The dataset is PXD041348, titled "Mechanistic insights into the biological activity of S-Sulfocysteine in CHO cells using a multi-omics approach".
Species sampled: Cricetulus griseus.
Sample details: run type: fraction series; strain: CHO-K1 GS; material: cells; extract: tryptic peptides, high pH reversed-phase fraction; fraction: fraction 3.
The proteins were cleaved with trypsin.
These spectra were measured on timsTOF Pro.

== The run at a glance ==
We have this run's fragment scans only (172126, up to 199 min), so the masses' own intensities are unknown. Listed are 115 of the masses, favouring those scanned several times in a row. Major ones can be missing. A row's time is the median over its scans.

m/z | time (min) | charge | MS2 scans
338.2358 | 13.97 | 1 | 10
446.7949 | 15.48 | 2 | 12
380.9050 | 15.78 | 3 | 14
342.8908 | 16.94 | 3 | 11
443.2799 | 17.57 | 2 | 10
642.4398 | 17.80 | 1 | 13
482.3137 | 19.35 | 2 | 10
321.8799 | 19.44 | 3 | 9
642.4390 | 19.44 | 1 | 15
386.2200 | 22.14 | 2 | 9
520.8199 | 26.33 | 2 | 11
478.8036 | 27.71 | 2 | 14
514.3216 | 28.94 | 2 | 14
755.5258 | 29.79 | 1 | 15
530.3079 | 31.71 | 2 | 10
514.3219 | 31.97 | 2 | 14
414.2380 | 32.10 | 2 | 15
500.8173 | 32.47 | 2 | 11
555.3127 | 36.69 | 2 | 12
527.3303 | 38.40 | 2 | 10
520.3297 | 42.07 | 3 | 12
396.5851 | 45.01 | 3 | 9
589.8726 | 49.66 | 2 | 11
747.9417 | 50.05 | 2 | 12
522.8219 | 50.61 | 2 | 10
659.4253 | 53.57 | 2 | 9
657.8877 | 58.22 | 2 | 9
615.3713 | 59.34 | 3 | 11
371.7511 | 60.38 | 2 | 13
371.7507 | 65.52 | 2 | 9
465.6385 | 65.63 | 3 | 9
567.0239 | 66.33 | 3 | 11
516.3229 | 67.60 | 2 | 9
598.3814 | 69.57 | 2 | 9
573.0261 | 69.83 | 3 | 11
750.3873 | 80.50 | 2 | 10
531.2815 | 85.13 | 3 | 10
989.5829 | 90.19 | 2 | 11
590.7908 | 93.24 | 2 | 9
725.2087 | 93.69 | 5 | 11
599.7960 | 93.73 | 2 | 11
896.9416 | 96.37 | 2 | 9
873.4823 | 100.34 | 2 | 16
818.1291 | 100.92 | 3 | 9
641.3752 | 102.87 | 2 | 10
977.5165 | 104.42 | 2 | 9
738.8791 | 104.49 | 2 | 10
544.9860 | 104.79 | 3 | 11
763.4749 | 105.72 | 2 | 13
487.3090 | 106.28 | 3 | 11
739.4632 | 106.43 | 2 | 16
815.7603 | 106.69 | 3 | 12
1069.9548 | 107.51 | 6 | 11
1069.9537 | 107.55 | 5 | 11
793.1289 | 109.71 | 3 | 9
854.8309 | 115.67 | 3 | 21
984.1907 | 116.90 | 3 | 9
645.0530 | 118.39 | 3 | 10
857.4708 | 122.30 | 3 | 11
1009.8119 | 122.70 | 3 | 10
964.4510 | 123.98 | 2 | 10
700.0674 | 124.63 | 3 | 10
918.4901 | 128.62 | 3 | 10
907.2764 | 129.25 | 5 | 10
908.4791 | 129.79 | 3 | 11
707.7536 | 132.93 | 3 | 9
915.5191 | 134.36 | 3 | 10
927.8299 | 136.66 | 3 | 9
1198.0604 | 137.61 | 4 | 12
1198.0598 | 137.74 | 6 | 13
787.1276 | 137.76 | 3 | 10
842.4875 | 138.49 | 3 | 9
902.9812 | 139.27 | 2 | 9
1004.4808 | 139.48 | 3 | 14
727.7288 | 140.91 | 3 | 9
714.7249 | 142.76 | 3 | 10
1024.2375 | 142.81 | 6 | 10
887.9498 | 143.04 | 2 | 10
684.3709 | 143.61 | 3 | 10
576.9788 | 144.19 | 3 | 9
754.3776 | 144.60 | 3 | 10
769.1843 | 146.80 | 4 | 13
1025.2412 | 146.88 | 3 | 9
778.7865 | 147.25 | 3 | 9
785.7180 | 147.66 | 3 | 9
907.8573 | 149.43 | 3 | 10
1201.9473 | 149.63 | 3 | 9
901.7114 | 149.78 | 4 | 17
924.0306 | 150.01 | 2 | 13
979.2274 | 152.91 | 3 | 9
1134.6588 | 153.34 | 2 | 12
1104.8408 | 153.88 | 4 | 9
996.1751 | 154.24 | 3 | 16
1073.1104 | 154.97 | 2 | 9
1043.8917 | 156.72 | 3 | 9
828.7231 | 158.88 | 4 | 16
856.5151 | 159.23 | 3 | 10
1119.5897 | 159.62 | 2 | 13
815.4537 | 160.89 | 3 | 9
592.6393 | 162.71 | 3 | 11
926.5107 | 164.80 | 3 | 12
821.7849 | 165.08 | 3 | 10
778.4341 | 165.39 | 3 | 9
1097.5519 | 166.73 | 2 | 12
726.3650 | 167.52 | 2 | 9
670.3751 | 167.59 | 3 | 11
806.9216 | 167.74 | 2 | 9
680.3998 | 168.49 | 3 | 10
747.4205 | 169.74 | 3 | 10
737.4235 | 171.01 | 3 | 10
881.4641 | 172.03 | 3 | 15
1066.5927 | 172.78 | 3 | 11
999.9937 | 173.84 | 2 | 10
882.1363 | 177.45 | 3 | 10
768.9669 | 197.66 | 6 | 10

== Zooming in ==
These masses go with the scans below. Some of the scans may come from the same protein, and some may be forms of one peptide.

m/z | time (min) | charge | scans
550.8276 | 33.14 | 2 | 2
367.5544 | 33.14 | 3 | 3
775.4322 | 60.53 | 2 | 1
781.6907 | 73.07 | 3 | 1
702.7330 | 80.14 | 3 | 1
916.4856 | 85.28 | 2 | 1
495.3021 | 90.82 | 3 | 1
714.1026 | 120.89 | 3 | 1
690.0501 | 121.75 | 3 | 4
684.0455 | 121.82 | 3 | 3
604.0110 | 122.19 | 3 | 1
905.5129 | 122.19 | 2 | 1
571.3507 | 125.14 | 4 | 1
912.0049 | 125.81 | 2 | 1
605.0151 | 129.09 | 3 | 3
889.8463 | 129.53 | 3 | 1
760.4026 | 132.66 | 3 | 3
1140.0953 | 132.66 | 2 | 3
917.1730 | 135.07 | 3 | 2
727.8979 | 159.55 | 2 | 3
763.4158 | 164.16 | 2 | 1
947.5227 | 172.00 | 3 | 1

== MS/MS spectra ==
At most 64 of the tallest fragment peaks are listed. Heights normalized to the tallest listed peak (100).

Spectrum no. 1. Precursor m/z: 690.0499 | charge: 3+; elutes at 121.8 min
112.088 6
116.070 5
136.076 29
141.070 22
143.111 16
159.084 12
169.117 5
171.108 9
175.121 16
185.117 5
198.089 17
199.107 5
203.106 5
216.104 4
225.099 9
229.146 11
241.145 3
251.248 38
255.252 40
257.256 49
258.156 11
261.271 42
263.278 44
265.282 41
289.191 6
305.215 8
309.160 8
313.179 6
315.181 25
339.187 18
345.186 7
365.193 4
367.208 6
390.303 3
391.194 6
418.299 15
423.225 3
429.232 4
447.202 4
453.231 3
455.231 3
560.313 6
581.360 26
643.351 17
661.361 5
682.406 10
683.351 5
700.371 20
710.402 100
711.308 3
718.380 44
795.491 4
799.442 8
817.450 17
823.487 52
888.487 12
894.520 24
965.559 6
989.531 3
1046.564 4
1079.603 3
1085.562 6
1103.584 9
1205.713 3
Potential peptides:
* (tmtpro)-IYELAAGGTAVGTGLNTR	0.99
What each peak is:
112.09: imm(R-NH3)
136.08: imm(Y)
175.12: y1
258.16: y2-H2O
305.22: intact tag
390.30: a1
418.30: b1
560.31: y5
581.36: b2
643.35: y6-H2O
661.36: y6
682.41: a3
700.37: y7-H2O
710.40: b3
718.38: y7
795.49: a4
799.44: y8-H2O
817.45: y8
823.49: b4
888.49: y9
894.52: b5
965.56: b6
989.53: y10
1046.56: y11
1079.60: b8
1085.56: y12-H2O
1103.58: y12

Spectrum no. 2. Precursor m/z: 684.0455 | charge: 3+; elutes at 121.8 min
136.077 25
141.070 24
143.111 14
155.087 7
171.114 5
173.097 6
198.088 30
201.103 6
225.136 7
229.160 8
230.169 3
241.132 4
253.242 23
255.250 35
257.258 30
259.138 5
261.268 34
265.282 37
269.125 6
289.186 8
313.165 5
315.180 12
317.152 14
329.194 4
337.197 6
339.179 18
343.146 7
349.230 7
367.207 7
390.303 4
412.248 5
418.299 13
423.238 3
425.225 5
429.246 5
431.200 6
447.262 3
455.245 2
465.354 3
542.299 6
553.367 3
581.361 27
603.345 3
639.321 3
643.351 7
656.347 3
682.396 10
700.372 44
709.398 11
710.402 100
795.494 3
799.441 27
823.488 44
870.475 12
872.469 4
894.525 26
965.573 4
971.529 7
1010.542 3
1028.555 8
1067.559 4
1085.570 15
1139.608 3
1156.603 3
Compared with scan 1, the neutral mass is about 18.01 Da lighter. Recurring here: scan 1's b1, b2, b3, b4, b5 and b6. Shifted by that mass: scan 1's y5 to 542.30, y6 to 643.35, y7 to 700.37, y8 to 799.44, y9 to 870.48.
Potential peptides:
* (tmtpro)-IYELAAGGTAVGTGLNT(-h2o)R	0.70
* (tmtpro)-IYELAAGGTAVGT(-h2o)GLNTR	0.15
What each peak is, assuming the first:
136.08: imm(Y)
171.11: AV internal
198.09: NT(-h2o) internal
241.13: y2-NH3
390.30: a1
418.30: b1
542.30: y5
553.37: a2
581.36: b2
643.35: y6
700.37: y7
710.40: b3
795.49: a4
799.44: y8
823.49: b4
870.48: y9
894.53: b5
965.57: b6
971.53: y10
1010.54: y11-H2O
1028.56: y11
1067.56: y12-H2O
1085.57: y12
1156.60: y13

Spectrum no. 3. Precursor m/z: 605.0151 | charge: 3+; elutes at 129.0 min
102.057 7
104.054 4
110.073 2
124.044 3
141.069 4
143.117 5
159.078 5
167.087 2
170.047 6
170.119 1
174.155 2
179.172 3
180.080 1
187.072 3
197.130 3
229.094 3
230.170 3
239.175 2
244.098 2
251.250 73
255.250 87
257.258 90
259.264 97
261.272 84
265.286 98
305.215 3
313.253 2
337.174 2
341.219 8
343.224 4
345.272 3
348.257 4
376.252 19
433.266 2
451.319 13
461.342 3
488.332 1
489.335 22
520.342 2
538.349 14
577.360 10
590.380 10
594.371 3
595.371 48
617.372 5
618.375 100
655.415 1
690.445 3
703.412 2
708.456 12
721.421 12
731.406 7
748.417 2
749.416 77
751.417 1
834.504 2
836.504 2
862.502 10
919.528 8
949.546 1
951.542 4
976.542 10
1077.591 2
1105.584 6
Potential peptides:
* (tmtpro)-AIEMLGGELGSK(tmtpro)	0.99
What each peak is:
104.05: imm(M)
305.22: intact tag
348.26: a1
376.25: b1
451.32: y1
461.34: a2
489.34: b2
520.34: y2-H2O
538.35: y2
577.36: y3-H2O
590.38: a3
595.37: y3
618.38: b3
690.45: y4-H2O
708.46: y4
721.42: a4
731.41: b4-H2O
749.42: b4
834.50: a5
862.50: b5
919.53: b6
951.54: y7
976.54: b7
1077.59: a8
1105.58: b8

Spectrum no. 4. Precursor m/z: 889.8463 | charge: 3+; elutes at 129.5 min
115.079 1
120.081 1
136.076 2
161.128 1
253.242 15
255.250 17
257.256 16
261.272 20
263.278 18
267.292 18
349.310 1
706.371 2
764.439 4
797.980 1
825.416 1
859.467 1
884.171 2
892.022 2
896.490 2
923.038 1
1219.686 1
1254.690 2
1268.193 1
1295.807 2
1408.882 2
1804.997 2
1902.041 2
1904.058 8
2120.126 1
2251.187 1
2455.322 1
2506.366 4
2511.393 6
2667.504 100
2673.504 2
Potential peptides:
* (tmtpro)-IEYDTFGELK(tmtpro)VPTDK(tmtpro)	0.90
What each peak is:
120.08: imm(F)
136.08: imm(Y)
764.44: y4
797.98: y9++
825.42: b4
884.17: precursor-NH3+++
1295.81: y6
1408.88: y7
1805.00: b10
1904.06: b11

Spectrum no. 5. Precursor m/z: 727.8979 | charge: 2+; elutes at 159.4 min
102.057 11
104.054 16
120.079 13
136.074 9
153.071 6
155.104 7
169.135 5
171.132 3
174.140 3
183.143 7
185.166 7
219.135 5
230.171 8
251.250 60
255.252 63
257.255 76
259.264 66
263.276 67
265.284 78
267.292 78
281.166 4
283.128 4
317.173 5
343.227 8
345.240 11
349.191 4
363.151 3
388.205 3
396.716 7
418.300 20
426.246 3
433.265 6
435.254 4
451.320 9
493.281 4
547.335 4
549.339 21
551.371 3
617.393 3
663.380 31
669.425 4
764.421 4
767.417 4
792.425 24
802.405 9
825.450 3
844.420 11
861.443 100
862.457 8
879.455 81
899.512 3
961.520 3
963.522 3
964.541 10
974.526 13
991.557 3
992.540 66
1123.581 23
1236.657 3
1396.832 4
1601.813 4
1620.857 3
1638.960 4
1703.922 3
Potential peptides:
* (tmtpro)-LMNESLMLVT	0.99
What each peak is:
104.05: imm(M)
219.14: y2
418.30: b1
549.34: b2
663.38: b3
792.43: b4
861.44: b5-H2O
879.46: b5
964.54: a6
974.53: b6-H2O
992.54: b6
1123.58: b7
1236.66: b8

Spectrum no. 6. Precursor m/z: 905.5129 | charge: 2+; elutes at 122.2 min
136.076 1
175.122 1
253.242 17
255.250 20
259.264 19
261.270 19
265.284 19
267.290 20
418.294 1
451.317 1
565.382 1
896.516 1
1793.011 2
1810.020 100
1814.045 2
Potential peptides:
* (tmtpro)-IFSNTESYLK(tmtpro)	0.60
What each peak is:
136.08: imm(Y)
418.29: b1
451.32: y1
896.52: precursor-H2O++
1810.02: precursor

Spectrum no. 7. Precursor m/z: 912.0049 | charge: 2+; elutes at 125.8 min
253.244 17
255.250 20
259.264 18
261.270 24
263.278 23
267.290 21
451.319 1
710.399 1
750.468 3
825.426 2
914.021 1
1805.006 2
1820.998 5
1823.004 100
Potential peptides:
* (tmtpro)-IEYDTFGELK(tmtpro)	0.90
What each peak is:
451.32: y1
710.40: b3
750.47: y4
825.43: b4
1823.00: precursor

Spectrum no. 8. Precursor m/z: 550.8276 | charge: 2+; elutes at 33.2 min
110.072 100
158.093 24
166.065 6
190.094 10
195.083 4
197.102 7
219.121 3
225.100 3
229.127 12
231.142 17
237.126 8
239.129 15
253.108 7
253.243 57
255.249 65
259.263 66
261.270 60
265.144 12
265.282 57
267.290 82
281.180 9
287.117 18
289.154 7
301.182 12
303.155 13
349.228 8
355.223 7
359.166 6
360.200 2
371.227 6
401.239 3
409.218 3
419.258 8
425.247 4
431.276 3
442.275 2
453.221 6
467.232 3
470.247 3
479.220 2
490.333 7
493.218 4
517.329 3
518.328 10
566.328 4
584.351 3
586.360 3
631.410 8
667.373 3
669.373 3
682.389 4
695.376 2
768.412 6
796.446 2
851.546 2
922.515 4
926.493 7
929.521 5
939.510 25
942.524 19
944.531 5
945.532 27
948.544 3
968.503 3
Potential peptides:
* (tmtpro)-NVLHSAR	0.75
What each peak is:
110.07: imm(H)
158.09: y1-NH3
229.13: y2-NH3
409.22: LHSA internal
419.26: b1
453.22: y4-NH3
470.25: y4
490.33: a2
518.33: b2
631.41: b3

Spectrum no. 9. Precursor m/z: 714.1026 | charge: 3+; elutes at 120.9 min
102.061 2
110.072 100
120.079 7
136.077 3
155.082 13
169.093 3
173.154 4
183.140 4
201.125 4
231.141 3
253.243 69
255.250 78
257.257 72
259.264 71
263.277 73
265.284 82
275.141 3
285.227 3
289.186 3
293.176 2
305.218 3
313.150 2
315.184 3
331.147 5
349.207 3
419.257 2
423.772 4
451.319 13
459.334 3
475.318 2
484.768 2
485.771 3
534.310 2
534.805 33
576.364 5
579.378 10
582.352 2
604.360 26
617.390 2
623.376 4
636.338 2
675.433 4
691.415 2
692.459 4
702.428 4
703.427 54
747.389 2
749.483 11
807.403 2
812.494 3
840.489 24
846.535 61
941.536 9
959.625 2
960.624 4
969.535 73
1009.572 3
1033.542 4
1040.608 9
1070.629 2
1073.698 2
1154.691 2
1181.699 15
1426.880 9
Potential peptides:
* (tmtpro)-AVEVHEVLLPGLQK(tmtpro)	0.99
What each peak is:
110.07: imm(H)
155.08: PG internal
423.77: y5++
451.32: y1
475.32: b2
534.81: b7++
576.36: a3
579.38: y2
604.36: b3
675.43: y3-NH3
692.46: y3
703.43: b4
749.48: y4
812.49: a5
840.49: b5
846.54: y5
941.54: a6
959.63: y6
969.54: b6
1181.70: b8

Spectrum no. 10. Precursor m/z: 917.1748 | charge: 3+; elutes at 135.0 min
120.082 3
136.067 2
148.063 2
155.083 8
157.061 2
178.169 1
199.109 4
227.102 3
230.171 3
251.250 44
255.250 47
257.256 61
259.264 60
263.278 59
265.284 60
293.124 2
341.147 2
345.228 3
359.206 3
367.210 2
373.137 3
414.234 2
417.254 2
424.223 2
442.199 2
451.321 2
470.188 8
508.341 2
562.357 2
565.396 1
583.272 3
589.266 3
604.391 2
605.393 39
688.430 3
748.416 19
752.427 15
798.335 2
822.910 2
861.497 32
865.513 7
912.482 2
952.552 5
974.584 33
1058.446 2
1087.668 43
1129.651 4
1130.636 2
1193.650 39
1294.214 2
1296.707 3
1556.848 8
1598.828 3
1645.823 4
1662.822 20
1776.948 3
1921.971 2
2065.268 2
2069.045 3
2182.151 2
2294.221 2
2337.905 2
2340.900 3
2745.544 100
Potential peptides:
* (tmtpro)-SGLGELILPENEPGSSIM(ox)PGK(tmtpro)	0.99
What each peak is:
341.15: PEN internal
373.14: ENE internal
451.32: y1
470.19: PENE internal
508.34: y2
562.36: b3
589.27: PGSSIM(ox) internal
605.39: y3
688.43: y4-CH4SO
748.42: b5
752.43: y4
822.91: y13-H2O++
861.50: b6
865.51: y5
952.55: y6
974.58: b7
1087.67: b8
1129.65: y9-CH4SO
1193.65: y9
1556.85: b12
1598.83: y13-CH4SO
1662.82: y13

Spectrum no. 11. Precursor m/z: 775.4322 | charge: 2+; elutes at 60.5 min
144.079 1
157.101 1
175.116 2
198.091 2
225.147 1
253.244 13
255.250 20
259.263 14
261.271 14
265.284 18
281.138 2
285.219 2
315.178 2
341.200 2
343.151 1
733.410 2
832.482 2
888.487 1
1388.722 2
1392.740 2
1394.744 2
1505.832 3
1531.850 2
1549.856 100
Potential peptides:
* (tmtpro)-AAGGTAVGTGLNTR	0.85
What each peak is:
175.12: y1
733.41: b6
832.48: b7
888.49: y9
1549.86: precursor

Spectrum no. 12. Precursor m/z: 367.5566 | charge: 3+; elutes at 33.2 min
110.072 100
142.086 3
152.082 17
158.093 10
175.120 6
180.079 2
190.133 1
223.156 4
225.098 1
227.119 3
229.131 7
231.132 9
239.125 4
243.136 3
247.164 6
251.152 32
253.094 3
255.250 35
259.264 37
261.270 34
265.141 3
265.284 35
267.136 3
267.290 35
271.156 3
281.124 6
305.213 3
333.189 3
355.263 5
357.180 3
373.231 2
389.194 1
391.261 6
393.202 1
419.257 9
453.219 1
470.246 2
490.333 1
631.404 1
Potential peptides:
* (tmtpro)-NVLHSAR	0.95
What each peak is:
110.07: imm(H)
158.09: y1-NH3
175.12: y1
229.13: y2-NH3
305.21: intact tag
333.19: y3
391.26: a1
419.26: b1
453.22: y4-NH3
470.25: y4
490.33: a2
631.40: b3

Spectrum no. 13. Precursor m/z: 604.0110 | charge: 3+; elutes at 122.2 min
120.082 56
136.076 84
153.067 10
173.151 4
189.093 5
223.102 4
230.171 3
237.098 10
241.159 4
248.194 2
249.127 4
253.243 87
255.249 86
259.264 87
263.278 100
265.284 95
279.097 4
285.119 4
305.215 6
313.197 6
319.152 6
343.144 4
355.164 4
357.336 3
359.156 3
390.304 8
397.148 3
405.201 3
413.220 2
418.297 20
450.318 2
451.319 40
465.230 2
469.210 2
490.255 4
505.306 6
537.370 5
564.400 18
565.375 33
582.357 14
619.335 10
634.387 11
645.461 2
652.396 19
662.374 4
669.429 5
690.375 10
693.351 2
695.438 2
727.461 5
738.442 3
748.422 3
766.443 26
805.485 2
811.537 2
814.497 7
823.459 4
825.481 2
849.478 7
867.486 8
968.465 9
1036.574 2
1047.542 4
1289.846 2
Potential peptides:
* (tmtpro)-IFSNTESYLK(tmtpro)	0.99
What each peak is:
120.08: imm(F)
136.08: imm(Y)
305.22: intact tag
390.30: a1
418.30: b1
451.32: y1
537.37: a2
564.40: y2
634.39: b3-H2O
652.40: b3
727.46: y3
738.44: a4
748.42: b4-H2O
766.44: b4
814.50: y4
849.48: b5-H2O
867.49: b5

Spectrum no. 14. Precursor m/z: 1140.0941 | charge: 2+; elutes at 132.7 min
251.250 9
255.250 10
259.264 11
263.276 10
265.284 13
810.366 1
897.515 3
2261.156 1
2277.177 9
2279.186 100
Potential peptides:
* (tmtpro)-C(cam)ETDGTSILTPWYK(tmtpro)	0.60
What each peak is:
810.37: b4
897.52: y4
2279.19: precursor

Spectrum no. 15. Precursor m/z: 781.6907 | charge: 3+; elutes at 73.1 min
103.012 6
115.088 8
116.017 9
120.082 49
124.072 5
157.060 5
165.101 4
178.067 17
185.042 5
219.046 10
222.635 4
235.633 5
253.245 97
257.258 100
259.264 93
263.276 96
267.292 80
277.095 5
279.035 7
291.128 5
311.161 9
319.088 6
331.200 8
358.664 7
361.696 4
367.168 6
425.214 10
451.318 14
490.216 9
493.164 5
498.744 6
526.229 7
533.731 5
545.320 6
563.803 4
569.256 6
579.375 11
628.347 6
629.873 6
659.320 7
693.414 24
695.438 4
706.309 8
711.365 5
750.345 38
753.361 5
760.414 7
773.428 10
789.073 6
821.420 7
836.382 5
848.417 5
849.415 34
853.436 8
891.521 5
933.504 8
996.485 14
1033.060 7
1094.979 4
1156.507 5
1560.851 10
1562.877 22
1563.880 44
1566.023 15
Potential peptides:
* (tmtpro)-NC(cam)GNVFC(cam)SSC(cam)C(cam)NQK(tmtpro)	0.99
What each peak is:
120.08: imm(F)
451.32: y1
579.38: y2
693.41: y3
750.35: b4
821.42: a5
849.42: b5
853.44: y4
996.49: b6
1156.51: b7

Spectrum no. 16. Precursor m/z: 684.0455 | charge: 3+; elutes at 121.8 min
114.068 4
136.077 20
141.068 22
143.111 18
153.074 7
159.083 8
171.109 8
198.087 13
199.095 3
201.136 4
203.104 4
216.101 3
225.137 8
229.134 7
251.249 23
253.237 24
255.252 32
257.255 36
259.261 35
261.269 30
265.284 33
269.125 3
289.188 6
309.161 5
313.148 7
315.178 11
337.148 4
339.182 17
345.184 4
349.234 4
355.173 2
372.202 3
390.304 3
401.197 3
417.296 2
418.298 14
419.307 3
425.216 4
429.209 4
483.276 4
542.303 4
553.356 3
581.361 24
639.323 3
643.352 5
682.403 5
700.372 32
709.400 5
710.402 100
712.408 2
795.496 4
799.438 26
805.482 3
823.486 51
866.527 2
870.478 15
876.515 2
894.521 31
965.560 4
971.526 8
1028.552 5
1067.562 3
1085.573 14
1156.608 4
Relative to scan 1, the neutral mass is about 18.01 Da lighter. Shared peaks include scan 1's b1, b2, b3, b4, b5 and b6. Moved by the same mass: that scan's y5 to 542.30, y6 to 643.35, y7 to 700.37, y8 to 799.44, y9 to 870.48.
Potential peptides:
* (tmtpro)-IYELAAGGTAVGTGLNT(-h2o)R	0.85
What each peak is:
136.08: imm(Y)
198.09: NT(-h2o) internal
355.17: y3-NH3
372.20: y3
390.30: a1
418.30: b1
542.30: y5
581.36: b2
643.35: y6
682.40: a3
700.37: y7
710.40: b3
795.50: a4
799.44: y8
805.48: b4-H2O
823.49: b4
866.53: a5
870.48: y9
876.52: b5-H2O
894.52: b5
965.56: b6
971.53: y10
1028.55: y11
1067.56: y12-H2O
1085.57: y12
1156.61: y13

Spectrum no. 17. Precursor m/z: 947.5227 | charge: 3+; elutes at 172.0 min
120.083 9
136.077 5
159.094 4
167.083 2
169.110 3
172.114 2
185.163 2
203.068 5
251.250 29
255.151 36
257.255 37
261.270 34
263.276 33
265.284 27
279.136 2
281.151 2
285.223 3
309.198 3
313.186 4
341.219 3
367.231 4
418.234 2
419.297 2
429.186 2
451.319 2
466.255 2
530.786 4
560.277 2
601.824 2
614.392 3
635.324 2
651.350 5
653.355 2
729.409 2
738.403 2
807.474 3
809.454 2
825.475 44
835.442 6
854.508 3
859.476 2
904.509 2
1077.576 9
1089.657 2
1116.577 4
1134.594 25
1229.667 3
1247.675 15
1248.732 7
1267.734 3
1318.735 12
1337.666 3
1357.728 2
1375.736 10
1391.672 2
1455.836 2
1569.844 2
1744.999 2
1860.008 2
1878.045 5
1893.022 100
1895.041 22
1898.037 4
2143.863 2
Potential peptides:
* (tmtpro)-SLESNLEGLAGVLEADLPNYK(tmtpro)	0.99
What each peak is:
136.08: imm(Y)
341.22: LAGV internal
451.32: y1
614.39: y2
825.48: y4
835.44: b5
1077.58: b7
1116.58: b8-H2O
1134.59: b8
1229.67: b9-H2O
1247.68: b9
1318.74: b10
1357.73: b11-H2O
1375.74: b11
1893.02: y15

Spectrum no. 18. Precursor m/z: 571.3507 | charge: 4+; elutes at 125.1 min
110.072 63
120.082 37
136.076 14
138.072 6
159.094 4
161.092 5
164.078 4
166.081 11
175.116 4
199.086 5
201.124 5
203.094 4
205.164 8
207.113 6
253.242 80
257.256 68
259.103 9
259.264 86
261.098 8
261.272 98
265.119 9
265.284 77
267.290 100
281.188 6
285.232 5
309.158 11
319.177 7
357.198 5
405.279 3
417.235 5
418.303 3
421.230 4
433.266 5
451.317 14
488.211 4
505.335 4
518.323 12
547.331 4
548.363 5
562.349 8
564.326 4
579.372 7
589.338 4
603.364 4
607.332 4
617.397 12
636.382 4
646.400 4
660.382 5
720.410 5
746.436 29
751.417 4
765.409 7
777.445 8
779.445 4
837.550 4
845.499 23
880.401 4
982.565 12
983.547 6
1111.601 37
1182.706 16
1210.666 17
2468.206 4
Relative to scan 9, this peptide measures about 142.09 Da heavier. The peaks in common include scan 9's y1 and y2. Shifted by that mass: scan 9's b2 to 617.40 (b4 here), b3 to 746.44 (b5 here), b4 to 845.50 (b6 here), b5 to 982.57 (b7 here), b6 to 1111.60 (b8 here).
Potential peptides:
* (tmtpro)-AAAVEVHEVLLPGLQK(tmtpro)	0.99
What each peak is:
110.07: imm(H)
451.32: y1
518.32: b3
562.35: y2-NH3
579.37: y2
617.40: b4
636.38: y15+++
746.44: b5
845.50: b6
982.57: b7
1111.60: b8
1210.67: b9

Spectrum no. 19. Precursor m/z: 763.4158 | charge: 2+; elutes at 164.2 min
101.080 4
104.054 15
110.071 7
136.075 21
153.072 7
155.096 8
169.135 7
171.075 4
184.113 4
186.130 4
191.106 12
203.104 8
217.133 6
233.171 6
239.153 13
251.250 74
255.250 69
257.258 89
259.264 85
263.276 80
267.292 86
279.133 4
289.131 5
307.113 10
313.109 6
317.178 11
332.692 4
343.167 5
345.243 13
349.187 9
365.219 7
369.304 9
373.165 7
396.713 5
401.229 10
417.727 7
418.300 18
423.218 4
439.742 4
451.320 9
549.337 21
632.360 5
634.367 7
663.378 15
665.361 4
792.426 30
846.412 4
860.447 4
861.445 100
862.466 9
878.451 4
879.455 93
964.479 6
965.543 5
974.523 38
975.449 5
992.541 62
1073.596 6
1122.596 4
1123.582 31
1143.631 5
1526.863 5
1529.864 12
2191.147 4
Against scan 5, the neutral mass is about 71.04 Da heavier. The peaks in common include that scan's b1, b2, b3, b4, b5, b6 and b7.
Potential peptides:
* (tmtpro)-LMNESLMLVTA	0.99
What each peak is:
104.05: imm(M)
191.11: y2
418.30: b1
549.34: b2
663.38: b3
792.43: b4
861.45: b5-H2O
879.46: b5
974.52: b6-H2O
992.54: b6
1123.58: b7

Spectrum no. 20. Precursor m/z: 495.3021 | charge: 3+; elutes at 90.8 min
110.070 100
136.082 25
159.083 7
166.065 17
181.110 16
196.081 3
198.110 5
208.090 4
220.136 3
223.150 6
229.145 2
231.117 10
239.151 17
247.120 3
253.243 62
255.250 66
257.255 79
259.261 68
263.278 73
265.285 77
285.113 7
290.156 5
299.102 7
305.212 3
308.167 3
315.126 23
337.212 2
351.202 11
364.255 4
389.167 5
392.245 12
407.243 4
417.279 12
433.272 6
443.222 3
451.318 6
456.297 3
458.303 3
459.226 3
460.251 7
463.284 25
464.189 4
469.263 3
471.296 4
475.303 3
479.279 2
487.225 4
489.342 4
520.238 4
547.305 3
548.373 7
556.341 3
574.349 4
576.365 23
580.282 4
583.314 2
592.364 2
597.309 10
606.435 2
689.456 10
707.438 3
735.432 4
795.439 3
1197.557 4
Potential peptides:
* (tmtpro)-SALLVVHAVDR	0.98
What each peak is:
110.07: imm(H)
290.16: y5-H2O++
305.21: intact tag
364.26: a1
392.25: b1
443.22: y4-NH3
460.25: y4
463.28: b2
548.37: a3
576.37: b3
580.28: y5-NH3
597.31: y5
689.46: b4
795.44: y7

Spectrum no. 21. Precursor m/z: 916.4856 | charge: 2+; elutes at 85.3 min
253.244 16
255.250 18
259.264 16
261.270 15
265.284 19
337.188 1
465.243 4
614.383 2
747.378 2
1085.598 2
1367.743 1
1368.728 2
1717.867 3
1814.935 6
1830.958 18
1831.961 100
Potential peptides:
* (tmtpro)-C(cam)PANPTC(cam)IYK(tmtpro)	0.80
What each peak is:
465.24: b1
614.38: y2
747.38: b4
1085.60: y6
1367.74: y9
1831.96: precursor

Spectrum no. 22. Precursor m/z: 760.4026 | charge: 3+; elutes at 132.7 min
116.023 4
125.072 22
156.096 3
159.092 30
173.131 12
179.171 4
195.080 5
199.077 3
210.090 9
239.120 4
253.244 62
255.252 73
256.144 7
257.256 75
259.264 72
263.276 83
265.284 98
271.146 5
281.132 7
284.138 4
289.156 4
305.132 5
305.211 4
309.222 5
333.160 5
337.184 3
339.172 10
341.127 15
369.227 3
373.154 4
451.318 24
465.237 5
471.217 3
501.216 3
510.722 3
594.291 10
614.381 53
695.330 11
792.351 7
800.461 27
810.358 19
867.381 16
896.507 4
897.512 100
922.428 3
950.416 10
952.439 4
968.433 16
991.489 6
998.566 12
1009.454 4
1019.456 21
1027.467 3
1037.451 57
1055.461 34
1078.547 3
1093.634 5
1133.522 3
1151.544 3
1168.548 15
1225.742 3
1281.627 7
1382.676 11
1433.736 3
Potential peptides:
* (tmtpro)-C(cam)ETDGTSILTPWYK(tmtpro)	0.99
What each peak is:
159.09: imm(W)
256.14: PW-CO internal
284.14: PW internal
305.21: intact tag
451.32: y1
594.29: b2
614.38: y2
695.33: b3
792.35: b4-H2O
800.46: y3
810.36: b4
867.38: b5
897.51: y4
950.42: b6-H2O
968.43: b6
998.57: y5
1027.47: a7
1037.45: b7-H2O
1055.46: b7
1093.63: y6-H2O
1168.55: b8
1281.63: b9
1382.68: b10

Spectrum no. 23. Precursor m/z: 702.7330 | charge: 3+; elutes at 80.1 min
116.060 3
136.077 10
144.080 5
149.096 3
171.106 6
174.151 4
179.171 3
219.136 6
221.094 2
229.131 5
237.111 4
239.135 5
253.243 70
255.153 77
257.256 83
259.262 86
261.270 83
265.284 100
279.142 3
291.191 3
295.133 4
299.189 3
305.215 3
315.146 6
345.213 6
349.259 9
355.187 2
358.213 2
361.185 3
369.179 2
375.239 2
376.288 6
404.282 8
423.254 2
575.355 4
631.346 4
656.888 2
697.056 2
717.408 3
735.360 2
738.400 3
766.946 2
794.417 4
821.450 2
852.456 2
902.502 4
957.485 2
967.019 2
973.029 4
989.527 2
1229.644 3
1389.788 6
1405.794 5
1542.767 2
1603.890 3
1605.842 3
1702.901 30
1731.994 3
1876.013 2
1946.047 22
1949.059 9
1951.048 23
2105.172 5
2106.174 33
Potential peptides:
* (tmtpro)-VPTDK(tmtpro)YYGAQTVR	0.90
What each peak is:
136.08: imm(Y)
305.22: intact tag
358.21: y3-NH3
375.24: y3
376.29: a1
404.28: b1
575.36: b5++
631.35: y6
656.89: b6++
697.06: precursor-NH3+++
717.41: b4
766.95: b8++
794.42: y7
957.49: y8
1389.79: y9
1603.89: b9
1605.84: y11
1702.90: y12
2106.17: precursor

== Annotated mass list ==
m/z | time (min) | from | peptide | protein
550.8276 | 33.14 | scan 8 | (tmtpro)-NVLHSAR (uncertain) | Fumarate hydratase, mitochondrial (G3H6M5), if the peptide is right
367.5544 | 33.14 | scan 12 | (tmtpro)-NVLHSAR | Fumarate hydratase, mitochondrial (G3H6M5)
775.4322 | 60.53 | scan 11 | (tmtpro)-AAGGTAVGTGLNTR | Fumarate hydratase, mitochondrial (G3H6M5)
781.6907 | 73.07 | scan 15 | (tmtpro)-NC(cam)GNVFC(cam)SSC(cam)C(cam)NQK(tmtpro) | phosphatidylinositol-3,5-bisphosphate 3-phosphatase (A0A061IGH4)
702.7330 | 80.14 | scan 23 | (tmtpro)-VPTDK(tmtpro)YYGAQTVR | Fumarate hydratase, mitochondrial (G3H6M5)
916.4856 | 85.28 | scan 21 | (tmtpro)-C(cam)PANPTC(cam)IYK(tmtpro) (uncertain) | Ncbp1, if the peptide is right
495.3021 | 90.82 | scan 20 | (tmtpro)-SALLVVHAVDR | phosphatidylinositol-3,5-bisphosphate 3-phosphatase (A0A061IGH4)
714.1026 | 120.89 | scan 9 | (tmtpro)-AVEVHEVLLPGLQK(tmtpro) | Fumarate hydratase, mitochondrial (G3H6M5)
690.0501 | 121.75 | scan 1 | (tmtpro)-IYELAAGGTAVGTGLNTR | Fumarate hydratase, mitochondrial (G3H6M5)
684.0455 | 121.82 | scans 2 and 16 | (tmtpro)-IYELAAGGTAVGTGLNT(-h2o)R | Fumarate hydratase, mitochondrial (G3H6M5)
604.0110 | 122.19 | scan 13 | (tmtpro)-IFSNTESYLK(tmtpro) | Ncbp1
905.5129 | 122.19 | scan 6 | (tmtpro)-IFSNTESYLK(tmtpro) (uncertain) | Ncbp1, if the peptide is right
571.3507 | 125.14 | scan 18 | (tmtpro)-AAAVEVHEVLLPGLQK(tmtpro) | Fumarate hydratase, mitochondrial (G3H6M5)
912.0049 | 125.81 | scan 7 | (tmtpro)-IEYDTFGELK(tmtpro) | Fumarate hydratase, mitochondrial (G3H6M5)
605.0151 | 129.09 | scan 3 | (tmtpro)-AIEMLGGELGSK(tmtpro) | Fumarate hydratase, mitochondrial (G3H6M5)
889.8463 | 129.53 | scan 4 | (tmtpro)-IEYDTFGELK(tmtpro)VPTDK(tmtpro) | Fumarate hydratase, mitochondrial (G3H6M5)
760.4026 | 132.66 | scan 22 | (tmtpro)-C(cam)ETDGTSILTPWYK(tmtpro) | Ncbp1
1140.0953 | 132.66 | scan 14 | (tmtpro)-C(cam)ETDGTSILTPWYK(tmtpro) (uncertain) | Ncbp1, if the peptide is right
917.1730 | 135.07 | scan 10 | (tmtpro)-SGLGELILPENEPGSSIM(ox)PGK(tmtpro) | Fumarate hydratase, mitochondrial (G3H6M5)
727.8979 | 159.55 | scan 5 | (tmtpro)-LMNESLMLVT | Fumarate hydratase, mitochondrial (G3H6M5)
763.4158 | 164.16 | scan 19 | (tmtpro)-LMNESLMLVTA | Fumarate hydratase, mitochondrial (G3H6M5)
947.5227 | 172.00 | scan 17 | (tmtpro)-SLESNLEGLAGVLEADLPNYK(tmtpro) | Ncbp1

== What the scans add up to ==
- Scans 1, 3, 4, 5, 7, 9, 10, 11, 12, 16, 18, 19 and 23: 12 peptides of Fumarate hydratase, mitochondrial (Fh, G3H6M5). These scans cover residues 49-71, 158-169, 195-210, 266-283, 348-368, 412-418 and 445-455 of its 507 residues. Scans 2 and 8 may belong here too.
- Scans 13, 17 and 22: 3 peptides of Nuclear cap-binding protein subunit 1 (Ncbp1, A0A8C2MCE4). These scans cover residues 46-66, 196-205 and 729-742 of its 791 residues. Scans 6, 14 and 21 may belong here too.
- Scans 15 and 20: 2 peptides of phosphatidylinositol-3,5-bisphosphate 3-phosphatase (H671_1g3545, A0A061IGH4). These scans cover residues 443-453 and 1199-1212 of its 1254 residues.